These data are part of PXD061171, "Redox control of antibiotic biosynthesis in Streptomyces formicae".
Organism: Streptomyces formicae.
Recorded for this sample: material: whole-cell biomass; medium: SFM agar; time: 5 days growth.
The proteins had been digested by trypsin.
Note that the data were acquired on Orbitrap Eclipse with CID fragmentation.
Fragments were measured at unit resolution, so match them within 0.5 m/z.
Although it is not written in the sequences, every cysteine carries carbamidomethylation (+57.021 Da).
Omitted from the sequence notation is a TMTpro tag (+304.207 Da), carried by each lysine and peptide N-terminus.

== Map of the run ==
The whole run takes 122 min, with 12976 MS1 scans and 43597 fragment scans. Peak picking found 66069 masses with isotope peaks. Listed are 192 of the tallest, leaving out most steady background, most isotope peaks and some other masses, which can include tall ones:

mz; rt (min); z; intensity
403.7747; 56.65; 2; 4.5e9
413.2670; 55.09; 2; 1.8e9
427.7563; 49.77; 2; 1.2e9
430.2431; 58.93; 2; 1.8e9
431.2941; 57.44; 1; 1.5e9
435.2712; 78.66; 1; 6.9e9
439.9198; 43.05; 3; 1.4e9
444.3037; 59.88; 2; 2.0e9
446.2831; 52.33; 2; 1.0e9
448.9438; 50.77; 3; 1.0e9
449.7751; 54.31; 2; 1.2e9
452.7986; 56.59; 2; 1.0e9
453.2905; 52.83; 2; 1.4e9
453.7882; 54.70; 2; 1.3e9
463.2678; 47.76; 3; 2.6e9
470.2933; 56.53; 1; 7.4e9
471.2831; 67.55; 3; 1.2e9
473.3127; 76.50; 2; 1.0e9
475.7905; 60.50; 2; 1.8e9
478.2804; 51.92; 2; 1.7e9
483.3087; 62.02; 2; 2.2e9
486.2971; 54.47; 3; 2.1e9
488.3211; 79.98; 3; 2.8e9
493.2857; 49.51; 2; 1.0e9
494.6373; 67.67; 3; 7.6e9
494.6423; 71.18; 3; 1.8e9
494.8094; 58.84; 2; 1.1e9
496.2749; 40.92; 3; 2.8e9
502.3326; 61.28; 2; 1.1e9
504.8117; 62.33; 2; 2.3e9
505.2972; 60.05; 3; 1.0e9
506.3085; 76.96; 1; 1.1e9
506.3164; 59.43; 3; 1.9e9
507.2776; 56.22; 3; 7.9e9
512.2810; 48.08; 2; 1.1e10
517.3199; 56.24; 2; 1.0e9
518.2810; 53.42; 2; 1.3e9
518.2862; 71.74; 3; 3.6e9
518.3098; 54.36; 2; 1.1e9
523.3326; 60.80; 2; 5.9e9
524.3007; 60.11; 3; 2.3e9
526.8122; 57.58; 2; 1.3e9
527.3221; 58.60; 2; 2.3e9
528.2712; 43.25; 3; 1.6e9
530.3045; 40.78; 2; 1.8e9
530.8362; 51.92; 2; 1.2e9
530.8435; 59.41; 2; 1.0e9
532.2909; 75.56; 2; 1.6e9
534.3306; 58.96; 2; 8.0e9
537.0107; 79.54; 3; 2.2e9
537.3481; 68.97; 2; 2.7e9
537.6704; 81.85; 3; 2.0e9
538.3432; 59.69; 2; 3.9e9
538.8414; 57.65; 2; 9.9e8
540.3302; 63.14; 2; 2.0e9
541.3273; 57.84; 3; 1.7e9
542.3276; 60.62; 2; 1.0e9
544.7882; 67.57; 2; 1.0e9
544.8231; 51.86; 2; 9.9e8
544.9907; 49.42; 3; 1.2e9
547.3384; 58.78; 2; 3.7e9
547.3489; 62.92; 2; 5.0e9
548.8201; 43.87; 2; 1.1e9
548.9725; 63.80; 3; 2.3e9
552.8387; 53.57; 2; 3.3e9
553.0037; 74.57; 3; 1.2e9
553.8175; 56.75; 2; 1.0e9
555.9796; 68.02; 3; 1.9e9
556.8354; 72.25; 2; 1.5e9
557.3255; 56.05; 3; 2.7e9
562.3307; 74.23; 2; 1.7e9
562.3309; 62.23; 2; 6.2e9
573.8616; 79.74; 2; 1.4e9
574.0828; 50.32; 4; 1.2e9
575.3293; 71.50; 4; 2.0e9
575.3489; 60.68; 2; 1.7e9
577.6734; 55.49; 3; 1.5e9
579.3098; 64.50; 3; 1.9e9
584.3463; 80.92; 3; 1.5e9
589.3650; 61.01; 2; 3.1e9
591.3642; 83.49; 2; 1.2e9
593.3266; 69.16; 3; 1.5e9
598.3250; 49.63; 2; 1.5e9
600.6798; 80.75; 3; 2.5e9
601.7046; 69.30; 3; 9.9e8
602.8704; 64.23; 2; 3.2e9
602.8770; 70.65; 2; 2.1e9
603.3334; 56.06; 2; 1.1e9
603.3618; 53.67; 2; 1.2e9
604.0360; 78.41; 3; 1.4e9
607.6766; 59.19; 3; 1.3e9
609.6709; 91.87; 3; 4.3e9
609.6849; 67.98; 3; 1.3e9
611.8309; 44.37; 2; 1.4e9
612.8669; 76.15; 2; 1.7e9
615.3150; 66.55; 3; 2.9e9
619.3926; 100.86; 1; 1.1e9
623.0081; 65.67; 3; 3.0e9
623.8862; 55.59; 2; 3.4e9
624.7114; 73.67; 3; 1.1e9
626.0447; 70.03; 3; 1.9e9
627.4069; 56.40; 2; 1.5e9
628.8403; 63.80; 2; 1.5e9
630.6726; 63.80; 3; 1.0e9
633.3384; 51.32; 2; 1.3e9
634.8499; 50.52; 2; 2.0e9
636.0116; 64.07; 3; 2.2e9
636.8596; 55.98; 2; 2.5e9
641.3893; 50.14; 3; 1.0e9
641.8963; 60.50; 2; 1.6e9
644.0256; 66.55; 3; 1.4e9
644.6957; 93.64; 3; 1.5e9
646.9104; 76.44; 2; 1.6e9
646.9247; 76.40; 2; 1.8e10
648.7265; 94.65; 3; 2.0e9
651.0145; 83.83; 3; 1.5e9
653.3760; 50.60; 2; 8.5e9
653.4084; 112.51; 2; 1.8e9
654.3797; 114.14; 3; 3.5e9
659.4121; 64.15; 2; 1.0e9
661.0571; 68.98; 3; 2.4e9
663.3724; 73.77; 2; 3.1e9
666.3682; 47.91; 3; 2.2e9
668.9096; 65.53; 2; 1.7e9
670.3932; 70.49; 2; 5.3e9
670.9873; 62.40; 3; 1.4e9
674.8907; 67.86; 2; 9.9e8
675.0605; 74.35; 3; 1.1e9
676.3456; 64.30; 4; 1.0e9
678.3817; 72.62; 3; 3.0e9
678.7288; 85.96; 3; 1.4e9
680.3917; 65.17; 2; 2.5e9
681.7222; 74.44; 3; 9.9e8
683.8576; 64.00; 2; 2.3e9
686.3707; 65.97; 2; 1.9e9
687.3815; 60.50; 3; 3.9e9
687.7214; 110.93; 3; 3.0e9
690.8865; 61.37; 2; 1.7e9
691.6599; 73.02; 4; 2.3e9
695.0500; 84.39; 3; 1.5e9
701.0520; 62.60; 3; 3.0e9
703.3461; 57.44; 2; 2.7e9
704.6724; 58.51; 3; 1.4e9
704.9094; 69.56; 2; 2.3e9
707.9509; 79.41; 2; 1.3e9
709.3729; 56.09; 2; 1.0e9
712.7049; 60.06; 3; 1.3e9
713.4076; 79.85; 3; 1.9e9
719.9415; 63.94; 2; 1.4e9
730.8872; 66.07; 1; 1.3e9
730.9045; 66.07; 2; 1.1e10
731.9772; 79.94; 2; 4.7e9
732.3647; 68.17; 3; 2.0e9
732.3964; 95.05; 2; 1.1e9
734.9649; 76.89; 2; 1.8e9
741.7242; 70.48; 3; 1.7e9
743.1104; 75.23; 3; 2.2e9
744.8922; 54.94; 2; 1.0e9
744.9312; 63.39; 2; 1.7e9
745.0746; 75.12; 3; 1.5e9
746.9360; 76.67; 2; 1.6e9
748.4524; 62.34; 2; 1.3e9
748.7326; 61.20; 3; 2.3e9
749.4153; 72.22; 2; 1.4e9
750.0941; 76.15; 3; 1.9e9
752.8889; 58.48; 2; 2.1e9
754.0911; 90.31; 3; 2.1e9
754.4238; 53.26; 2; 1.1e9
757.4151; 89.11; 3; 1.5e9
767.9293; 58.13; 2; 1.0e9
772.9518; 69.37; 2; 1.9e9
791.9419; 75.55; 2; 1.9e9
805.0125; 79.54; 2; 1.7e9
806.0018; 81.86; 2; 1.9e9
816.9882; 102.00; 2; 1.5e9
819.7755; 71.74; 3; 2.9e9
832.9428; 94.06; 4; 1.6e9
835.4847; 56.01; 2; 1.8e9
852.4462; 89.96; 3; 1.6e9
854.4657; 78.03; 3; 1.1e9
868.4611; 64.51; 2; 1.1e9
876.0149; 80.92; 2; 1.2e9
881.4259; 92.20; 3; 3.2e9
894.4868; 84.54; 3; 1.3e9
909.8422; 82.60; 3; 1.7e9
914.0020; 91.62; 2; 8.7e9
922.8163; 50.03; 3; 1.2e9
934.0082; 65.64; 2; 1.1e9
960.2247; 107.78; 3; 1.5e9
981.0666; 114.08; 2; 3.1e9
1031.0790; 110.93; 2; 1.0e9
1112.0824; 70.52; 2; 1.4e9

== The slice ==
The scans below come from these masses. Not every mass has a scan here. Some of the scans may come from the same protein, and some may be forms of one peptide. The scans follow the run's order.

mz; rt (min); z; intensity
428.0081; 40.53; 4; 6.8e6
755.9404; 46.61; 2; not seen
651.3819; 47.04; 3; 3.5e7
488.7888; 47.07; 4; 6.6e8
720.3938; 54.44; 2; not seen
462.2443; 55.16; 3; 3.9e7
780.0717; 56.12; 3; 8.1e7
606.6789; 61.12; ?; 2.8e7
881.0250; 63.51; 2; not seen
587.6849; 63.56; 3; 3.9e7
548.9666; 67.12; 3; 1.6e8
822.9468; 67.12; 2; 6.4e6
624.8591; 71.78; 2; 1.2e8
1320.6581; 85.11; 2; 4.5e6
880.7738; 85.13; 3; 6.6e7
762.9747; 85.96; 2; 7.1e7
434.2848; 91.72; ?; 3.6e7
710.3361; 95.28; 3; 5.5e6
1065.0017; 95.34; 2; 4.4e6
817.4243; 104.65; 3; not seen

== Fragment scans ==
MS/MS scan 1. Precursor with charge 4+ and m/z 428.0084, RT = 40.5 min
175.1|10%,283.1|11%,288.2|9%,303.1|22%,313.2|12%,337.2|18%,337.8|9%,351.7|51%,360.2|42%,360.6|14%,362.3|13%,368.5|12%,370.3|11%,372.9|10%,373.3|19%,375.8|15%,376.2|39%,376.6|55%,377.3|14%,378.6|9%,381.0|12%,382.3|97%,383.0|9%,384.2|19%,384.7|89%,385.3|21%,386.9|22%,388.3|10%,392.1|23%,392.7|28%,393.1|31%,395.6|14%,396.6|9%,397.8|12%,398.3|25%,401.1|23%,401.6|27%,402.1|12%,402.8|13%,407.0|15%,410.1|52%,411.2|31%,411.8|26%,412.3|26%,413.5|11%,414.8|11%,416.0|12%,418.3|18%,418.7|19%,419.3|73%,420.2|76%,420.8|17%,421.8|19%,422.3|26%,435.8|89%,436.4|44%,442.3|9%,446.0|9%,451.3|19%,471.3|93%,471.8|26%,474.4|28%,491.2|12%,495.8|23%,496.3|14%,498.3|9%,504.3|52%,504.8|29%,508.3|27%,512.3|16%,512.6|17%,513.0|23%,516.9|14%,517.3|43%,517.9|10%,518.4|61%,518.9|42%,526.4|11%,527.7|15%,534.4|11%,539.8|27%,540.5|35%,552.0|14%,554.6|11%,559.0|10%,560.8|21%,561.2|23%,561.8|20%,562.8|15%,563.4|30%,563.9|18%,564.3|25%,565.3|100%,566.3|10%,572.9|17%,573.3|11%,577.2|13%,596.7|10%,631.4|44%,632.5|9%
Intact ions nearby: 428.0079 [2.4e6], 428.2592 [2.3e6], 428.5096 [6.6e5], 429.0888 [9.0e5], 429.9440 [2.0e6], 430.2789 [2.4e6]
Suggested sequence: IVNHAPAHGGK (0.99)
Identified fragments:
- 384.7: b4^2
- 418.3: b1
- 420.2: b5^2
- 435.8: y6^2
- 451.3: y1
- 471.3: y7^2
- 504.3: b7^2
- 508.3: y2
- 517.3: b2
- 565.3: y3
- 566.3: y3 M+1
- 631.4: b3
- 632.5: b3 M+1

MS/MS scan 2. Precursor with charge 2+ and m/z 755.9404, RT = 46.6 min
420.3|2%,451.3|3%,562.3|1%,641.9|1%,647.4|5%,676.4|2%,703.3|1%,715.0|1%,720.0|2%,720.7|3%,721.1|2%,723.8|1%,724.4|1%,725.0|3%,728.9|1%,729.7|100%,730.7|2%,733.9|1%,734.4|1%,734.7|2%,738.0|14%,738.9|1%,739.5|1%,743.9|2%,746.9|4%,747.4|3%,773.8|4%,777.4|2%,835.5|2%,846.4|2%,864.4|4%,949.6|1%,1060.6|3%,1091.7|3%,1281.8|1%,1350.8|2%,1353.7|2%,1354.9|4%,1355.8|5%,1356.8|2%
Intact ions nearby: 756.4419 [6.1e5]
Suggested sequence: DAANTSPVK (0.90)
Identified fragments:
- 420.3: b1
- 451.3: y1
- 647.4: y3
- 676.4: b4
- 746.9: prec-H2O^2
- 777.4: b5
- 864.4: b6
- 1060.6: b8
- 1091.7: y8

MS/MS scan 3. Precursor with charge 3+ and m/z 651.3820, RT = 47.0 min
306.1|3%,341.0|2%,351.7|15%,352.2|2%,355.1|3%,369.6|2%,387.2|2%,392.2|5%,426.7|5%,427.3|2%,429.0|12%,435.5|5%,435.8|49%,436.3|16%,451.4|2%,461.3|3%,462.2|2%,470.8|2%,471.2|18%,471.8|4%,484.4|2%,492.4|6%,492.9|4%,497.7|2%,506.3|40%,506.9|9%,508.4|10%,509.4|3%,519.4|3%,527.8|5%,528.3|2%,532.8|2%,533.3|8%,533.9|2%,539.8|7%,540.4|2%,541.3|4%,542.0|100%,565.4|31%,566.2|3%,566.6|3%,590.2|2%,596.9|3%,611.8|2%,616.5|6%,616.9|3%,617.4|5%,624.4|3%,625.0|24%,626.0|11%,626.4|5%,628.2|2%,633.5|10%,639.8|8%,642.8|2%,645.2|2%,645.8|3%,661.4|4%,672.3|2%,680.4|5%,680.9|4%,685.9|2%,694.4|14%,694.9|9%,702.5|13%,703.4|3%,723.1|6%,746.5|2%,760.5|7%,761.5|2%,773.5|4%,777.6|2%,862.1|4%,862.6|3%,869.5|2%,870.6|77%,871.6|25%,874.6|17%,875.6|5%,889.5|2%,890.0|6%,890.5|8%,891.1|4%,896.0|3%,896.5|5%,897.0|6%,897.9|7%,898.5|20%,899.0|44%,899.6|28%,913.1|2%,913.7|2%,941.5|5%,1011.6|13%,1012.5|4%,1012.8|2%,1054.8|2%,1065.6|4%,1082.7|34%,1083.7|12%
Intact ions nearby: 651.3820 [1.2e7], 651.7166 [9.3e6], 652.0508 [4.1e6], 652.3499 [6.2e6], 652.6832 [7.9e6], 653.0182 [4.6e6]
Compared with scan 1, this peptide measures about 243.12 Da heavier. The peaks in common include scan 1's y2, y3, y6^2 and y7^2. Shifted by that mass, divided by the ion's charge: scan 1's b1 to 661.4 (b4 here), b2 to 760.5 (b5 here), b3 to 874.6 (b6 here), b4^2 to 506.3 (b7^2 here), b5^2 to 542.0 (b8^2 here).
Suggested sequence: GVSIVNHAPAHGGK (0.99)
Identified fragments:
- 351.7: y4^2
- 435.8: y6^2
- 461.3: b2
- 471.2: y7^2
- 506.3: b7^2
- 508.4: y2
- 509.4: y2 M+1
- 539.8: y8^2
- 542.0: b8^2
- 565.4: y3
- 566.2: y3 M+1
- 596.9: y9^2
- 633.5: a4
- 661.4: b4
- 694.4: b11^2
- 702.5: y4
- 703.4: y4 M+1
- 746.5: y12^2
- 760.5: b5
- 761.5: b5 M+1
- 773.5: y5
- 870.6: y6
- 871.6: y6 M+1
- 874.6: b6
- 875.6: b6 M+1
- 941.5: y7
- 1011.6: b7
- 1012.5: b7 M+1
- 1082.7: b8
- 1083.7: b8 M+1

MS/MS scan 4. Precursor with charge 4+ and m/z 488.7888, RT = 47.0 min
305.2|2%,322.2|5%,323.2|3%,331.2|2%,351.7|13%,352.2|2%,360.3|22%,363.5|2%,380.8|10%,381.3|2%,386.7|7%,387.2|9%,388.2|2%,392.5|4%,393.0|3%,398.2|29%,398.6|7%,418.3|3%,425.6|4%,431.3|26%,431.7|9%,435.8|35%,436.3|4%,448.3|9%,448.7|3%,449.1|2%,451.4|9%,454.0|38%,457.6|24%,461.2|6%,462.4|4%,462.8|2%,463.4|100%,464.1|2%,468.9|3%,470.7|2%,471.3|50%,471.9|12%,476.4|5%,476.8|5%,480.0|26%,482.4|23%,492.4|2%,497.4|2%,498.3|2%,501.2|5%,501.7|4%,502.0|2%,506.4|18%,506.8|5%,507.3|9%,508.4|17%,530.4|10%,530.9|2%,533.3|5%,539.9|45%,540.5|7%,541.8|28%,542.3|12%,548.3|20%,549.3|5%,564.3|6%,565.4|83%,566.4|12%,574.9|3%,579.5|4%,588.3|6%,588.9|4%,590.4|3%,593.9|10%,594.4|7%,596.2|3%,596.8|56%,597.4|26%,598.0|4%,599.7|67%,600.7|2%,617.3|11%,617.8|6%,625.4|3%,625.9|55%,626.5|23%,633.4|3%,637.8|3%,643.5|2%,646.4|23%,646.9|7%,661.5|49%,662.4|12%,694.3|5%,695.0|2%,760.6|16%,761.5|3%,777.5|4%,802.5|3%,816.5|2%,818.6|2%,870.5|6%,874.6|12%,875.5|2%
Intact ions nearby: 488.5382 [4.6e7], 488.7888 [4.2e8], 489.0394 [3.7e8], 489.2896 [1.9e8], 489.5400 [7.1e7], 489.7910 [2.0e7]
Same neutral mass as scan 3, at another charge and at about the same time. The peaks in common include that scan's b8^2, y2, y3, y6, y6^2, y7^2, y8^2 and y9^2.
Suggested sequence: GVSIVNHAPAHGGK (0.99)
Identified fragments:
- 435.8: y6^2
- 451.4: y1
- 463.4: b11^3
- 471.3: y7^2
- 506.4: b7^2
- 508.4: y2
- 530.4: b3-H2O
- 539.9: y8^2
- 541.8: b8^2
- 548.3: b3
- 549.3: b3 M+1
- 565.4: y3
- 566.4: y3 M+1
- 596.8: y9^2
- 625.9: b10^2
- 643.5: b4-H2O
- 646.4: y10^2
- 661.5: b4
- 662.4: b4 M+1
- 760.6: b5
- 761.5: b5 M+1
- 870.5: y6
- 874.6: b6
- 875.5: b6 M+1

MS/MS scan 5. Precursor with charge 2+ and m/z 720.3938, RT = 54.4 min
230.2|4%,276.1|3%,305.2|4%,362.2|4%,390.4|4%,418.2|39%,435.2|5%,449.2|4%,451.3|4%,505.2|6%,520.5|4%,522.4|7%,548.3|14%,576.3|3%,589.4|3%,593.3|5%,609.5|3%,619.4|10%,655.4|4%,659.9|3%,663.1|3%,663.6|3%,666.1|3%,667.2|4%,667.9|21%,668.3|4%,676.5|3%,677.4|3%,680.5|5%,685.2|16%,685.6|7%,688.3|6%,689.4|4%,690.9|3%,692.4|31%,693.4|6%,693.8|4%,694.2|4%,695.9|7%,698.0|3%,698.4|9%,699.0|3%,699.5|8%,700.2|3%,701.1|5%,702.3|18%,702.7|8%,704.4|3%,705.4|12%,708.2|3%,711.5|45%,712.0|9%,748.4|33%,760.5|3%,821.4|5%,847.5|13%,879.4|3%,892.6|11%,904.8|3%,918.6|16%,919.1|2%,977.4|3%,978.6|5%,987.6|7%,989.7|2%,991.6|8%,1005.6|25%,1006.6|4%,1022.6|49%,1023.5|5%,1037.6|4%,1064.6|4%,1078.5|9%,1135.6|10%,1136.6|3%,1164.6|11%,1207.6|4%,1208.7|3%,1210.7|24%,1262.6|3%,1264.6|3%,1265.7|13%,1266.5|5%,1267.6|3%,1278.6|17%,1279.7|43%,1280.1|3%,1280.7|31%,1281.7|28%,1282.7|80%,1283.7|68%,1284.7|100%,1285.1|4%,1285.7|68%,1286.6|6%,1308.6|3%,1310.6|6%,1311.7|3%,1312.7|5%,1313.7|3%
Suggested sequence: GSVAEVASPYR (0.99)
Identified fragments:
- 362.2: b1
- 418.2: y3-NH3
- 435.2: y3
- 449.2: b2
- 522.4: y4
- 548.3: b3
- 576.3: y5-NH3
- 593.3: y5
- 619.4: b4
- 692.4: y6
- 693.4: y6 M+1
- 711.5: prec-H2O^2
- 748.4: b5
- 821.4: y7
- 847.5: b6
- 892.6: y8
- 918.6: b7
- 987.6: b8-H2O
- 991.6: y9
- 1005.6: b8
- 1006.6: b8 M+1
- 1078.5: y10
- 1265.7: b10
- 1266.5: b10 M+1

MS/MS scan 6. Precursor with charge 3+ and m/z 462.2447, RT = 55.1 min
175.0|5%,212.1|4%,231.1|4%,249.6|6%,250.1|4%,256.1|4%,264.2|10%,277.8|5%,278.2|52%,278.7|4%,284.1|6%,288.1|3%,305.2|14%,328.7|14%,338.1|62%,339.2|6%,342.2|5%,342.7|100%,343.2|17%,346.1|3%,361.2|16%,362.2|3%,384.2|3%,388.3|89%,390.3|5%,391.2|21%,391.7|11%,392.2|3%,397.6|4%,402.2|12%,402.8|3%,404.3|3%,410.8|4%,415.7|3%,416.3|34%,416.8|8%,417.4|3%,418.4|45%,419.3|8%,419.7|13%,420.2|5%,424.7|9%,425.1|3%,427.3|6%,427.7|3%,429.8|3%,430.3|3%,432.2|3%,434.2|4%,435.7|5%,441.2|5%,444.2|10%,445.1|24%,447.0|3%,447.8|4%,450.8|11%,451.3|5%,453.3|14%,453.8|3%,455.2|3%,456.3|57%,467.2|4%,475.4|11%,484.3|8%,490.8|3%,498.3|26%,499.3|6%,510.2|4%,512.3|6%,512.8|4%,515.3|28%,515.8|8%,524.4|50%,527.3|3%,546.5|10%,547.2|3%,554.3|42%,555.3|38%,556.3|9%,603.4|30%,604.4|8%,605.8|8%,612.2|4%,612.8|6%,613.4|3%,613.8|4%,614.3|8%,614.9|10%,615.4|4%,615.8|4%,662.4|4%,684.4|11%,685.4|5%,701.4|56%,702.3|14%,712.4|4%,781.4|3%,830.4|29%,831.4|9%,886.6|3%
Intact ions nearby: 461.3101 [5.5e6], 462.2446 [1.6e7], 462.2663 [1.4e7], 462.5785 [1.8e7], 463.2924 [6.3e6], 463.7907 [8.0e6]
Suggested sequence: LHEFSEYR (0.99)
Identified fragments:
- 338.1: y2
- 342.7: b3^2
- 418.4: b1
- 419.3: b1 M+1
- 450.8: b5-H2O^2
- 456.3: prec-H2O^3
- 467.2: y3
- 475.4: y7-H2O^2
- 515.3: b6-H2O^2
- 524.4: b6^2
- 554.3: y4
- 684.4: b3
- 685.4: b3 M+1
- 701.4: y5
- 702.3: y5 M+1
- 830.4: y6

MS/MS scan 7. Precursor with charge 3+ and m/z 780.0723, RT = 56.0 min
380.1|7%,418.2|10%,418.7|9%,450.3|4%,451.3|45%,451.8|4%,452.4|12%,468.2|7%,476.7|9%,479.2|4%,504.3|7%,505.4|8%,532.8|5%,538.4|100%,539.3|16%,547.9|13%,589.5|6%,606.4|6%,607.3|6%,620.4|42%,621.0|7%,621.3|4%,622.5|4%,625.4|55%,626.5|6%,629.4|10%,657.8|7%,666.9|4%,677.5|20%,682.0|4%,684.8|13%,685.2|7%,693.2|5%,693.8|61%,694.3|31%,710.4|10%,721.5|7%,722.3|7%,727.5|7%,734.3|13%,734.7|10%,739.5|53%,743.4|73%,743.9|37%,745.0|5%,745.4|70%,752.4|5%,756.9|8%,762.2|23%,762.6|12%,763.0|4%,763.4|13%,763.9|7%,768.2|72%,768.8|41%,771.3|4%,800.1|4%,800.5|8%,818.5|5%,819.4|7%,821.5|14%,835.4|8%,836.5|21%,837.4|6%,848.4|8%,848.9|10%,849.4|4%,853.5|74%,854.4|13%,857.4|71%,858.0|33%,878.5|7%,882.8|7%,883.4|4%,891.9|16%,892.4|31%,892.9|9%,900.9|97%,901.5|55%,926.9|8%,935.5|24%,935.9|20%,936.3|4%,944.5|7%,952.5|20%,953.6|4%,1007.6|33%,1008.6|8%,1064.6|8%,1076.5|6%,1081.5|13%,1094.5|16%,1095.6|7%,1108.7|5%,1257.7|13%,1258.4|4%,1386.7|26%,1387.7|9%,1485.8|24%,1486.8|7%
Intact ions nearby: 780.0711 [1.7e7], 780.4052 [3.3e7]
Suggested sequence: LSTAGSGESYEVNNSSK (0.99)
Identified fragments:
- 418.2: b1 or y5-H2O^2
- 451.3: y1
- 504.3: b8^2
- 505.4: b2
- 538.4: y2
- 539.3: y2 M+1
- 547.9: b9^2
- 606.4: b3
- 620.4: b10-H2O^2
- 625.4: y3
- 626.5: y3 M+1
- 629.4: b10^2
- 677.5: b4
- 684.8: b11-H2O^2
- 693.8: b11^2
- 721.5: y4-H2O
- 734.3: b5 or b12-H2O^2
- 739.5: y4
- 743.4: b12^2
- 800.5: b13^2
- 821.5: b6
- 835.4: y5-H2O
- 836.5: y5-NH3
- 837.4: y5-NH3 M+1
- 848.4: b14-H2O^2
- 853.5: y5
- 854.4: y5 M+1
- 857.4: b14^2
- 878.5: b7
- 900.9: b15^2
- 935.5: b16-H2O^2 or y6-NH3
- 944.5: b16^2
- 952.5: y6
- 953.6: y6 M+1
- 1007.6: b8
- 1008.6: b8 M+1
- 1064.6: y7-NH3
- 1081.5: y7
- 1094.5: b9
- 1095.6: b9 M+1
- 1257.7: b10
- 1386.7: b11
- 1387.7: b11 M+1
- 1485.8: b12
- 1486.8: b12 M+1

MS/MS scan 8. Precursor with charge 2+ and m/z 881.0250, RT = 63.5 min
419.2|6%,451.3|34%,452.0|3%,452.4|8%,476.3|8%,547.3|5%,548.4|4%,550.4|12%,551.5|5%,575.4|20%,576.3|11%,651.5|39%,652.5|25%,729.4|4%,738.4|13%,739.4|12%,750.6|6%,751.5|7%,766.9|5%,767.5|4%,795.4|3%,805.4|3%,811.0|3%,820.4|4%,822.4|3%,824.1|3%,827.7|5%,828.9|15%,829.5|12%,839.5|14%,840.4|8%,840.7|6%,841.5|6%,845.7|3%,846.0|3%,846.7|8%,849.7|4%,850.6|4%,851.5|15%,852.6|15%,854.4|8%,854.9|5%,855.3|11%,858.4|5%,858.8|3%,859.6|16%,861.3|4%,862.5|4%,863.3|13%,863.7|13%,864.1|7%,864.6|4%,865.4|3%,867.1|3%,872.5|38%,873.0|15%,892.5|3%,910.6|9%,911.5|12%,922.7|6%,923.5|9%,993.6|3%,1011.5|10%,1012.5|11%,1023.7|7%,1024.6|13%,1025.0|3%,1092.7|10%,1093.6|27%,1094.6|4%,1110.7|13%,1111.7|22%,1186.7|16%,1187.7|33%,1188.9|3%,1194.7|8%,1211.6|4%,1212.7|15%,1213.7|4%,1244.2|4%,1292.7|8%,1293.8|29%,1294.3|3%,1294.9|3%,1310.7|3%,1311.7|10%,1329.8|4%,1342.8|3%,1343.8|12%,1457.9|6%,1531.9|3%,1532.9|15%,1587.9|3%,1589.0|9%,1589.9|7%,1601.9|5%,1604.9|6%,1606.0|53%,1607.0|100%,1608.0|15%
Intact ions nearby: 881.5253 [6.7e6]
Suggested sequence: NGVYTATVTVK (0.99)
Identified fragments:
- 419.2: b1
- 451.3: y1
- 476.3: b2
- 547.3: a3
- 550.4: y2
- 551.5: y2 M+1
- 575.4: b3
- 651.5: y3
- 738.4: b4
- 750.6: y4
- 822.4: b5-NH3
- 839.5: b5
- 840.4: b5 M+1
- 851.5: y5
- 892.5: b6-H2O
- 910.6: b6
- 922.7: y6
- 993.6: b7-H2O
- 1011.5: b7
- 1023.7: y7
- 1092.7: b8-H2O
- 1093.6: b8-NH3
- 1094.6: b8-NH3 M+1
- 1110.7: b8
- 1186.7: y8
- 1194.7: b9-NH3
- 1211.6: b9
- 1292.7: b10-H2O
- 1293.8: b10-NH3
- 1310.7: b10
- 1342.8: y10

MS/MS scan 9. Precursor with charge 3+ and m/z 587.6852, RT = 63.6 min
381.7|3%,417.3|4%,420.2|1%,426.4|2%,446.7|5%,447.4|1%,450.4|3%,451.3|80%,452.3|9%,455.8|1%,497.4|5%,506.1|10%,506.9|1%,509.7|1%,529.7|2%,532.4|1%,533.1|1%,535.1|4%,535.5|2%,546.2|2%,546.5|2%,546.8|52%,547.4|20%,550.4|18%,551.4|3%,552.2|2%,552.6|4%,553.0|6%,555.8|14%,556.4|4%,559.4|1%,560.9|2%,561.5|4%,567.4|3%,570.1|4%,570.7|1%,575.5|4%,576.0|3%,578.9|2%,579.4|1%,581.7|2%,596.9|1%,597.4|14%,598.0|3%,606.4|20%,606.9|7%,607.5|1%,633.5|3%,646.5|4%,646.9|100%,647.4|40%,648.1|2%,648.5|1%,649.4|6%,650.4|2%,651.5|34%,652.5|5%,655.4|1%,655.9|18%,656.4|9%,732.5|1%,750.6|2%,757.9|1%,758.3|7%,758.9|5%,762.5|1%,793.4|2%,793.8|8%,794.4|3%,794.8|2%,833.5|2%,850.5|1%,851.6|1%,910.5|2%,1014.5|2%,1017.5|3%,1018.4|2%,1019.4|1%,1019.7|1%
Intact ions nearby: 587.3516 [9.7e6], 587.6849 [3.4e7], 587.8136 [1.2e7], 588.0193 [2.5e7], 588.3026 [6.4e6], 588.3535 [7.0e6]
Same neutral mass as scan 8, at another charge and at about the same time. Recurring here: scan 8's b3, y1, y2, y3 and y4.
Suggested sequence: NGVYTATVTVK (0.99)
Identified fragments:
- 451.3: y1
- 452.3: y1 M+1
- 506.1: b7^2
- 546.8: b8-H2O^2
- 547.4: a3
- 550.4: y2
- 551.4: y2 M+1
- 555.8: b8^2
- 575.5: b3
- 597.4: b9-H2O^2
- 606.4: b9^2
- 633.5: y3-H2O
- 646.9: b10-H2O^2
- 651.5: y3
- 652.5: y3 M+1
- 655.9: b10^2
- 750.6: y4

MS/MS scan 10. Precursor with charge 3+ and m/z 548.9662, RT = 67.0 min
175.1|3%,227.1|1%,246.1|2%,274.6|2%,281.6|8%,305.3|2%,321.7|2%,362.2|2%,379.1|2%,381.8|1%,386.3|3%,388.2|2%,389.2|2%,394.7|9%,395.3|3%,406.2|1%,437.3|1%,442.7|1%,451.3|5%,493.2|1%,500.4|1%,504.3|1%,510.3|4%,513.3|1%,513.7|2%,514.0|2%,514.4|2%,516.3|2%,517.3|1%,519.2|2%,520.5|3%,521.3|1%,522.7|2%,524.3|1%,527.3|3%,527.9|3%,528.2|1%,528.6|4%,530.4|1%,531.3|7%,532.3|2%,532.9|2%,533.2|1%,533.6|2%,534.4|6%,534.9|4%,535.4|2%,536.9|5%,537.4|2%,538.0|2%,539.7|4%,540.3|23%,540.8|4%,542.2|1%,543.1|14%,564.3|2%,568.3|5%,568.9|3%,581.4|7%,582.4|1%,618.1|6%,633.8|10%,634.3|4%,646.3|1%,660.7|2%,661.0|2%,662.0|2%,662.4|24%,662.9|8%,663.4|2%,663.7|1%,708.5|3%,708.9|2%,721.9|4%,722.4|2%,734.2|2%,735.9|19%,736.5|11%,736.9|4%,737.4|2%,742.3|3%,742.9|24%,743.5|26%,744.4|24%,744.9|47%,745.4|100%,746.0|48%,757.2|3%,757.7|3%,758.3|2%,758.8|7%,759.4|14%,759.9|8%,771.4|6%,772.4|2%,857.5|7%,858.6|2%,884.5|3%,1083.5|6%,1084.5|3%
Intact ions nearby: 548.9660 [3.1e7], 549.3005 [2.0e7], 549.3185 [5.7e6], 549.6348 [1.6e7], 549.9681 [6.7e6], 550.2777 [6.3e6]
Suggested sequence: TRPEIYAMGFR (0.99)
Identified fragments:
- 175.1: y1
- 394.7: b4^2
- 451.3: b5^2
- 510.3: y4
- 532.9: b6^2
- 534.4: a2
- 543.1: prec-H2O^3
- 568.3: b7^2
- 581.4: y5
- 582.4: y5 M+1
- 633.8: b8^2
- 662.4: b9^2
- 735.9: b10^2
- 771.4: b4-NH3
- 772.4: b4-NH3 M+1
- 857.5: y7
- 858.6: y7 M+1
- 1083.5: y9
- 1084.5: y9 M+1

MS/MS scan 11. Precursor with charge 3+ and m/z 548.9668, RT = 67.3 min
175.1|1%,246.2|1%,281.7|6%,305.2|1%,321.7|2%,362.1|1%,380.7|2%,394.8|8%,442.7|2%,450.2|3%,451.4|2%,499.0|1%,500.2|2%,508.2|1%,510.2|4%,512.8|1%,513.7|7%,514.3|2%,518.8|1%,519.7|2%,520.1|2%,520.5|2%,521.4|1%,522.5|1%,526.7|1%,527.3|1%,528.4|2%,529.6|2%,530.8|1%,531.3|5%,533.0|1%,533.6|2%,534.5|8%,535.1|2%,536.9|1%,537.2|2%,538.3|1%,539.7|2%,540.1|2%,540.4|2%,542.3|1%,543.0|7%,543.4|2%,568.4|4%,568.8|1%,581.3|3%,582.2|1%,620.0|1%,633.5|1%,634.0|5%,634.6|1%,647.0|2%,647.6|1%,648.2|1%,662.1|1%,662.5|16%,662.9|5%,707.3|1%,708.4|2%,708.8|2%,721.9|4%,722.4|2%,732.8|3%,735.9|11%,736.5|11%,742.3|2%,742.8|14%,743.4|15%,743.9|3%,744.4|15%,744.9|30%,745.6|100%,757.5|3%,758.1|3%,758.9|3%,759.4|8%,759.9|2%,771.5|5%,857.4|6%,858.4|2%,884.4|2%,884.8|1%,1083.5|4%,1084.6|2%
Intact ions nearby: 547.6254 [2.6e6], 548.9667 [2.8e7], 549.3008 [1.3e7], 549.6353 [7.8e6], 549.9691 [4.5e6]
The same precursor as scan 10 and at about the same time. Shared peaks include scan 10's b7^2, b8^2, b9^2, b10^2, y4, y5, y7 and y9.
Suggested sequence: TRPEIYAMGFR (0.99)
Identified fragments:
- 281.7: b2^2
- 394.8: b4^2
- 510.2: y4
- 534.5: a2
- 568.4: b7^2
- 581.3: y5
- 582.2: y5 M+1
- 634.0: b8^2
- 662.5: b9^2
- 735.9: b10^2
- 744.4: y6
- 771.5: b4-NH3
- 857.4: y7
- 858.4: y7 M+1
- 1083.5: y9
- 1084.6: y9 M+1

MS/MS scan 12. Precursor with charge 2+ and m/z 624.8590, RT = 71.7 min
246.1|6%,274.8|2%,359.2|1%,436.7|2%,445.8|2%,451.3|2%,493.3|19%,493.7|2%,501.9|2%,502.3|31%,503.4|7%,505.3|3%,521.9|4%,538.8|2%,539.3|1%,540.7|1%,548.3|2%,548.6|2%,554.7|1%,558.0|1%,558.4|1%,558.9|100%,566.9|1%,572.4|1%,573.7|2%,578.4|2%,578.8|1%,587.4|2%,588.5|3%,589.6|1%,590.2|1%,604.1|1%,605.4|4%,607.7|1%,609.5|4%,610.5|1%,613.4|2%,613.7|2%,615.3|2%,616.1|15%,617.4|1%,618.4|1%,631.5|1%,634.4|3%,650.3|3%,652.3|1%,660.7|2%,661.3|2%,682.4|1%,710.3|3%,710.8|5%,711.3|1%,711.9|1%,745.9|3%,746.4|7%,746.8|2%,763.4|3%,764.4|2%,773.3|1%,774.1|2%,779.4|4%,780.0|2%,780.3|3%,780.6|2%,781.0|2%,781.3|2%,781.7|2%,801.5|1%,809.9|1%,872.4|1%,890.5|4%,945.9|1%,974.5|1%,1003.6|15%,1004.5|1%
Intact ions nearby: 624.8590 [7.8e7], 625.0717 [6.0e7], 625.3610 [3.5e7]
Suggested sequence: AELQGSLLN (0.99)
Identified fragments:
- 246.1: y2
- 505.3: b2
- 616.1: prec-H2O^2
- 746.4: b4
- 890.5: b6
- 1003.6: b7
- 1004.5: b7 M+1

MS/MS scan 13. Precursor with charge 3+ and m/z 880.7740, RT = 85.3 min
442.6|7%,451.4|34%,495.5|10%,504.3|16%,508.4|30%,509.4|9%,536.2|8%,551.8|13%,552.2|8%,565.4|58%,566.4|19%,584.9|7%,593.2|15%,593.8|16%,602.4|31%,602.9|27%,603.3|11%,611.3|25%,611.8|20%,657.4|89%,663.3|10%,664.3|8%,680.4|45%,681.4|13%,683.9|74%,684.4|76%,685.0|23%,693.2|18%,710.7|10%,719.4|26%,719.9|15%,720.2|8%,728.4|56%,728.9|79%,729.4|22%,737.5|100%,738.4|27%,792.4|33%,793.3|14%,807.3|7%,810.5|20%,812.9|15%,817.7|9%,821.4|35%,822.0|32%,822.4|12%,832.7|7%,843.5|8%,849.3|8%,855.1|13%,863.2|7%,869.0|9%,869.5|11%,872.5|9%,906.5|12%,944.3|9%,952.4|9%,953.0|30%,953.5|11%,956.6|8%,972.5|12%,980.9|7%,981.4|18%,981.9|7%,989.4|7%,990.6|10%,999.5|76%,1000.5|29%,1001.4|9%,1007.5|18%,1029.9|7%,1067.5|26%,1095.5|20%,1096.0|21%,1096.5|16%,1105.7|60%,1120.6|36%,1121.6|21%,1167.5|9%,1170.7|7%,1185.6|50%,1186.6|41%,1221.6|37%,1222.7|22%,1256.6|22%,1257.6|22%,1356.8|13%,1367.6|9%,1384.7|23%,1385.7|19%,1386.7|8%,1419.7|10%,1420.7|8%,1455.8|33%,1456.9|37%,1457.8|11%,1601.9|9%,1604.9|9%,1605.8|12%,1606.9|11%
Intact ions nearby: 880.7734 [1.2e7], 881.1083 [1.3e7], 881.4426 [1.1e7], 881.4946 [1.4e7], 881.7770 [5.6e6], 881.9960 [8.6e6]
Suggested sequence: ATDAEGGTLTYAWDFGDGGK (0.99)
Identified fragments:
- 451.4: y1
- 508.4: y2
- 509.4: y2 M+1
- 565.4: y3
- 566.4: y3 M+1
- 602.4: b10-H2O^2
- 611.3: b10^2
- 663.3: b4
- 680.4: y4
- 681.4: y4 M+1
- 683.9: b11-H2O^2
- 719.4: y5-H2O or b12-H2O^2
- 728.4: b12^2
- 737.5: y5
- 738.4: y5 M+1
- 792.4: b5
- 793.3: b5 M+1
- 817.7: y12^2
- 821.4: b13^2
- 849.3: b6
- 906.5: b7
- 952.4: b15^2
- 999.5: y7
- 1000.5: y7 M+1
- 1007.5: b8
- 1095.5: b19^2
- 1120.6: b9
- 1121.6: b9 M+1
- 1185.6: y8
- 1186.6: y8 M+1
- 1221.6: b10
- 1222.7: b10 M+1
- 1256.6: y9
- 1384.7: b11
- 1385.7: b11 M+1
- 1419.7: y10
- 1420.7: y10 M+1
- 1455.8: b12
- 1456.9: b12 M+1

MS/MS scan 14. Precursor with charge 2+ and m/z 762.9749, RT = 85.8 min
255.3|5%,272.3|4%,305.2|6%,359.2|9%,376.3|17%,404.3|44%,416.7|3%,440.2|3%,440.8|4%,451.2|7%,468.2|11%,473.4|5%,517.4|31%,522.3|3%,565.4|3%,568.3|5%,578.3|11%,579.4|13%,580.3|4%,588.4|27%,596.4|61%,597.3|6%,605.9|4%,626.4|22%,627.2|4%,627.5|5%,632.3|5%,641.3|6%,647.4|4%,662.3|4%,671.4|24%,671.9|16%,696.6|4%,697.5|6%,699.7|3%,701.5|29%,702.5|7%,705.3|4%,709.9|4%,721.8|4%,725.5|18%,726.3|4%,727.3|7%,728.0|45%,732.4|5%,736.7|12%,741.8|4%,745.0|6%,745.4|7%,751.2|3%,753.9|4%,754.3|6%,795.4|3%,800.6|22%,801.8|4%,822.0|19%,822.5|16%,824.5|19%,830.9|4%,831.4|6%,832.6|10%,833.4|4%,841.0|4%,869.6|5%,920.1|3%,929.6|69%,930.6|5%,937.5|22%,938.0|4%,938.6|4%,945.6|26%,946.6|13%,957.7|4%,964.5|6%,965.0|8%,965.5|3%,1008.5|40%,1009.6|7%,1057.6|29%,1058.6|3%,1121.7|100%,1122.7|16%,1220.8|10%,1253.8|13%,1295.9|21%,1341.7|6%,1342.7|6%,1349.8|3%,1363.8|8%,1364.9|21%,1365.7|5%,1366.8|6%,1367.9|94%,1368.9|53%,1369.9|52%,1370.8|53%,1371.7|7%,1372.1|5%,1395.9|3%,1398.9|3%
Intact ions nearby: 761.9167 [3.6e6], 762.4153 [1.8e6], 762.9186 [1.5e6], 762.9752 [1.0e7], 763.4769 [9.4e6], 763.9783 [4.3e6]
Suggested sequence: VLALVEQPVPR (0.99)
Identified fragments:
- 255.3: y2-NH3
- 272.3: y2
- 376.3: a1
- 404.3: b1
- 468.2: y4
- 517.4: b2
- 578.3: y5-H2O
- 579.4: y5-NH3
- 580.3: y5-NH3 M+1
- 588.4: b3
- 596.4: y5
- 597.3: y5 M+1
- 701.5: b4
- 702.5: b4 M+1
- 725.5: y6
- 726.3: y6 M+1
- 800.6: b5
- 824.5: y7
- 929.6: b6
- 930.6: b6 M+1
- 937.5: y8
- 1008.5: y9
- 1009.6: y9 M+1
- 1057.6: b7
- 1058.6: b7 M+1
- 1121.7: y10
- 1122.7: y10 M+1
- 1253.8: b9

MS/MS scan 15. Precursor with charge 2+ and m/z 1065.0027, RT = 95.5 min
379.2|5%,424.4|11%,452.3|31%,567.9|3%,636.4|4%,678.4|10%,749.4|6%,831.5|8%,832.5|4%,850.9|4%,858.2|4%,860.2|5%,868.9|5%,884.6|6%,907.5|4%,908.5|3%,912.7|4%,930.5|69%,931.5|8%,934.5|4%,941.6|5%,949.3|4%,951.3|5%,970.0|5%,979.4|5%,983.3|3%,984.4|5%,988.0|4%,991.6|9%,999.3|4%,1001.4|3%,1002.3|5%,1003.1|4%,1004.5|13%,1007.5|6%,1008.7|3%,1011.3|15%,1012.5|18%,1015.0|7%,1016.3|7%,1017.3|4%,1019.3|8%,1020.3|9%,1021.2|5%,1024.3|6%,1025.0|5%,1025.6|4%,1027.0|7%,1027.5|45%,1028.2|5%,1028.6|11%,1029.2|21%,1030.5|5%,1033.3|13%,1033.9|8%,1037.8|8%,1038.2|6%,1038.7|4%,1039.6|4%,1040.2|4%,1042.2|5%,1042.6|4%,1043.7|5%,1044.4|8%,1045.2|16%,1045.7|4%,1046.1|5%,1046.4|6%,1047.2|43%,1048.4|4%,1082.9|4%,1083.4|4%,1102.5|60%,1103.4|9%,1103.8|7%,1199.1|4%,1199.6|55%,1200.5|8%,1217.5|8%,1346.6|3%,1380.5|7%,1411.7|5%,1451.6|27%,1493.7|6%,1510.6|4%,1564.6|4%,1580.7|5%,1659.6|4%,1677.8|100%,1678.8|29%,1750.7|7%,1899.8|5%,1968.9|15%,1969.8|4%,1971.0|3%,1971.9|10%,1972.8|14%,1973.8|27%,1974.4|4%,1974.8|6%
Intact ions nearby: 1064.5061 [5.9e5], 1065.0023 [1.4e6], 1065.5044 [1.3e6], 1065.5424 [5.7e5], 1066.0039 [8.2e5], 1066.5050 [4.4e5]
Suggested sequence: FPEAYDGDFFAGEFGR (0.99)
Identified fragments:
- 379.2: y3
- 424.4: a1
- 452.3: b1
- 636.4: y6
- 678.4: b3
- 749.4: b4
- 884.6: a5
- 930.5: y8
- 931.5: y8 M+1
- 1027.5: b6
- 1102.5: y10
- 1103.4: y10 M+1
- 1199.6: b8
- 1217.5: y11
- 1346.6: b9
- 1380.5: y12
- 1451.6: y13
- 1493.7: b10
- 1564.6: b11
- 1580.7: y14
- 1659.6: y15-H2O
- 1677.8: y15
- 1678.8: y15 M+1
- 1750.7: b13

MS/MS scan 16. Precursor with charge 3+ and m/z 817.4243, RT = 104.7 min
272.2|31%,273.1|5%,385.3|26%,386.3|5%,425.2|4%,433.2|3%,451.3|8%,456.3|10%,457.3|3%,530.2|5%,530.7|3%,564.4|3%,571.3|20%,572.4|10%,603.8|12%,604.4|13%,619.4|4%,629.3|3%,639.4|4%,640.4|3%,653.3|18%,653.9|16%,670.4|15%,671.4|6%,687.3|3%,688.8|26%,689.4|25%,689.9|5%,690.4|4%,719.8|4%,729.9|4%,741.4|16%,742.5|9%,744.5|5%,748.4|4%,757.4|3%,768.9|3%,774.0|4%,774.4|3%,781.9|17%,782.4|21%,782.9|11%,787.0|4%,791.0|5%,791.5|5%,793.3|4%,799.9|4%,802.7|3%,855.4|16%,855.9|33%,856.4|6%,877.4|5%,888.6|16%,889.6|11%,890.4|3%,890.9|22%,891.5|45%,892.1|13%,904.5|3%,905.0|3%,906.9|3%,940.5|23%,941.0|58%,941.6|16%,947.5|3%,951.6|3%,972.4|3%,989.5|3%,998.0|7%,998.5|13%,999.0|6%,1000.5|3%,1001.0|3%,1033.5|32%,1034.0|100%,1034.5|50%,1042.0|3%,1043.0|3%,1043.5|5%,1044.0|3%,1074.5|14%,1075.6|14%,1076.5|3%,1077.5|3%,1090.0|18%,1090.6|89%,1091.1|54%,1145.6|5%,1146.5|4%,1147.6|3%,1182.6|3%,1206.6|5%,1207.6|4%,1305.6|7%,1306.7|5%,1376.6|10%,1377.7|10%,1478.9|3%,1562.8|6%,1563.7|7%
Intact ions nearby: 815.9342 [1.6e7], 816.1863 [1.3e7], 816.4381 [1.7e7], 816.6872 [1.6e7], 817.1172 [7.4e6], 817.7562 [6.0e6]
Suggested sequence: VNDDESLEVAWFAVDALPR (0.90)
Identified fragments:
- 272.2: y2
- 385.3: y3
- 386.3: y3 M+1
- 456.3: y4
- 457.3: y4 M+1
- 571.3: y5
- 572.4: y5 M+1
- 603.8: b8^2
- 653.3: b9^2 or y6-NH3
- 670.4: y6
- 671.4: y6 M+1
- 688.8: b10^2
- 741.4: y7
- 742.5: y7 M+1
- 748.4: b4
- 781.9: b11^2
- 855.4: b12^2
- 877.4: b5
- 888.6: y8
- 889.6: y8 M+1
- 890.9: b13^2
- 940.5: b14^2
- 947.5: b6-NH3
- 998.5: b15^2
- 1034.0: b16^2
- 1074.5: y9
- 1090.0: b17^2
- 1145.6: y10
- 1146.5: y10 M+1
- 1206.6: b8
- 1207.6: b8 M+1
- 1305.6: b9
- 1306.7: b9 M+1
- 1376.6: b10
- 1377.7: b10 M+1
- 1562.8: b11
- 1563.7: b11 M+1

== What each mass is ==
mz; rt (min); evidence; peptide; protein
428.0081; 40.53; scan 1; IVNHAPAHGGK; Cytochrome (A0A291QJP6)
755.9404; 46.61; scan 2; DAANTSPVK; Cytochrome (A0A291QJP6)
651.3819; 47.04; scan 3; GVSIVNHAPAHGGK; Cytochrome (A0A291QJP6)
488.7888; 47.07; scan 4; GVSIVNHAPAHGGK; Cytochrome (A0A291QJP6)
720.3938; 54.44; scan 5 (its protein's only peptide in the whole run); GSVAEVASPYR; Peptidase S1 domain-containing protein (A0A291Q8Y9) (rests on one peptide)
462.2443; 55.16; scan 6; LHEFSEYR; Putative MutT/NUDIX-family protein (A0A291Q296)
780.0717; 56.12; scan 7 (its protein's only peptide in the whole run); LSTAGSGESYEVNNSSK; Putative lipoprotein (A0A291QC87) (rests on one peptide)
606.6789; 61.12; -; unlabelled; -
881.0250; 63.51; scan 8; NGVYTATVTVK; Cytochrome (A0A291QJP6)
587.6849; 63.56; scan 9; NGVYTATVTVK; Cytochrome (A0A291QJP6)
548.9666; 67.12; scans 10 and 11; TRPEIYAMGFR; Cytochrome (A0A291QJP6)
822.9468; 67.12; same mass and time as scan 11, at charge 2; TRPEIYAMGFR; Cytochrome (A0A291QJP6)
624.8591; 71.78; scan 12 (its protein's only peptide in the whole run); AELQGSLLN; Roadblock/LAMTOR2 domain-containing protein (A0A291QH17) (rests on one peptide)
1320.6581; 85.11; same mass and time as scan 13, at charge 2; ATDAEGGTLTYAWDFGDGGK; Cytochrome (A0A291QJP6)
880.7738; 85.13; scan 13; ATDAEGGTLTYAWDFGDGGK; Cytochrome (A0A291QJP6)
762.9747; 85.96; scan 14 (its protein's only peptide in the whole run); VLALVEQPVPR; Uncharacterized protein (A0A291Q4G0) (rests on one peptide)
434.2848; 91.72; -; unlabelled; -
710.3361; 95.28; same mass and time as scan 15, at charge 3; FPEAYDGDFFAGEFGR; Cytochrome (A0A291QJP6)
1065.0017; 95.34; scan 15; FPEAYDGDFFAGEFGR; Cytochrome (A0A291QJP6)
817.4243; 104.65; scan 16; VNDDESLEVAWFAVDALPR; Putative MutT/NUDIX-family protein (A0A291Q296)

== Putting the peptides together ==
- Scans 1, 2, 3, 4, 8, 9, 10, 11, 13 and 15: 7 peptides of Cytochrome (KY5_6931, A0A291QJP6). These scans cover residues 274-284, 409-433, 524-543, 556-566 and 705-718 of its 821 residues.
- Scans 6 and 16: 2 peptides of Putative MutT/NUDIX-family protein (KY5_0831c, A0A291Q296). These scans cover residues 115-141 of its 159 residues.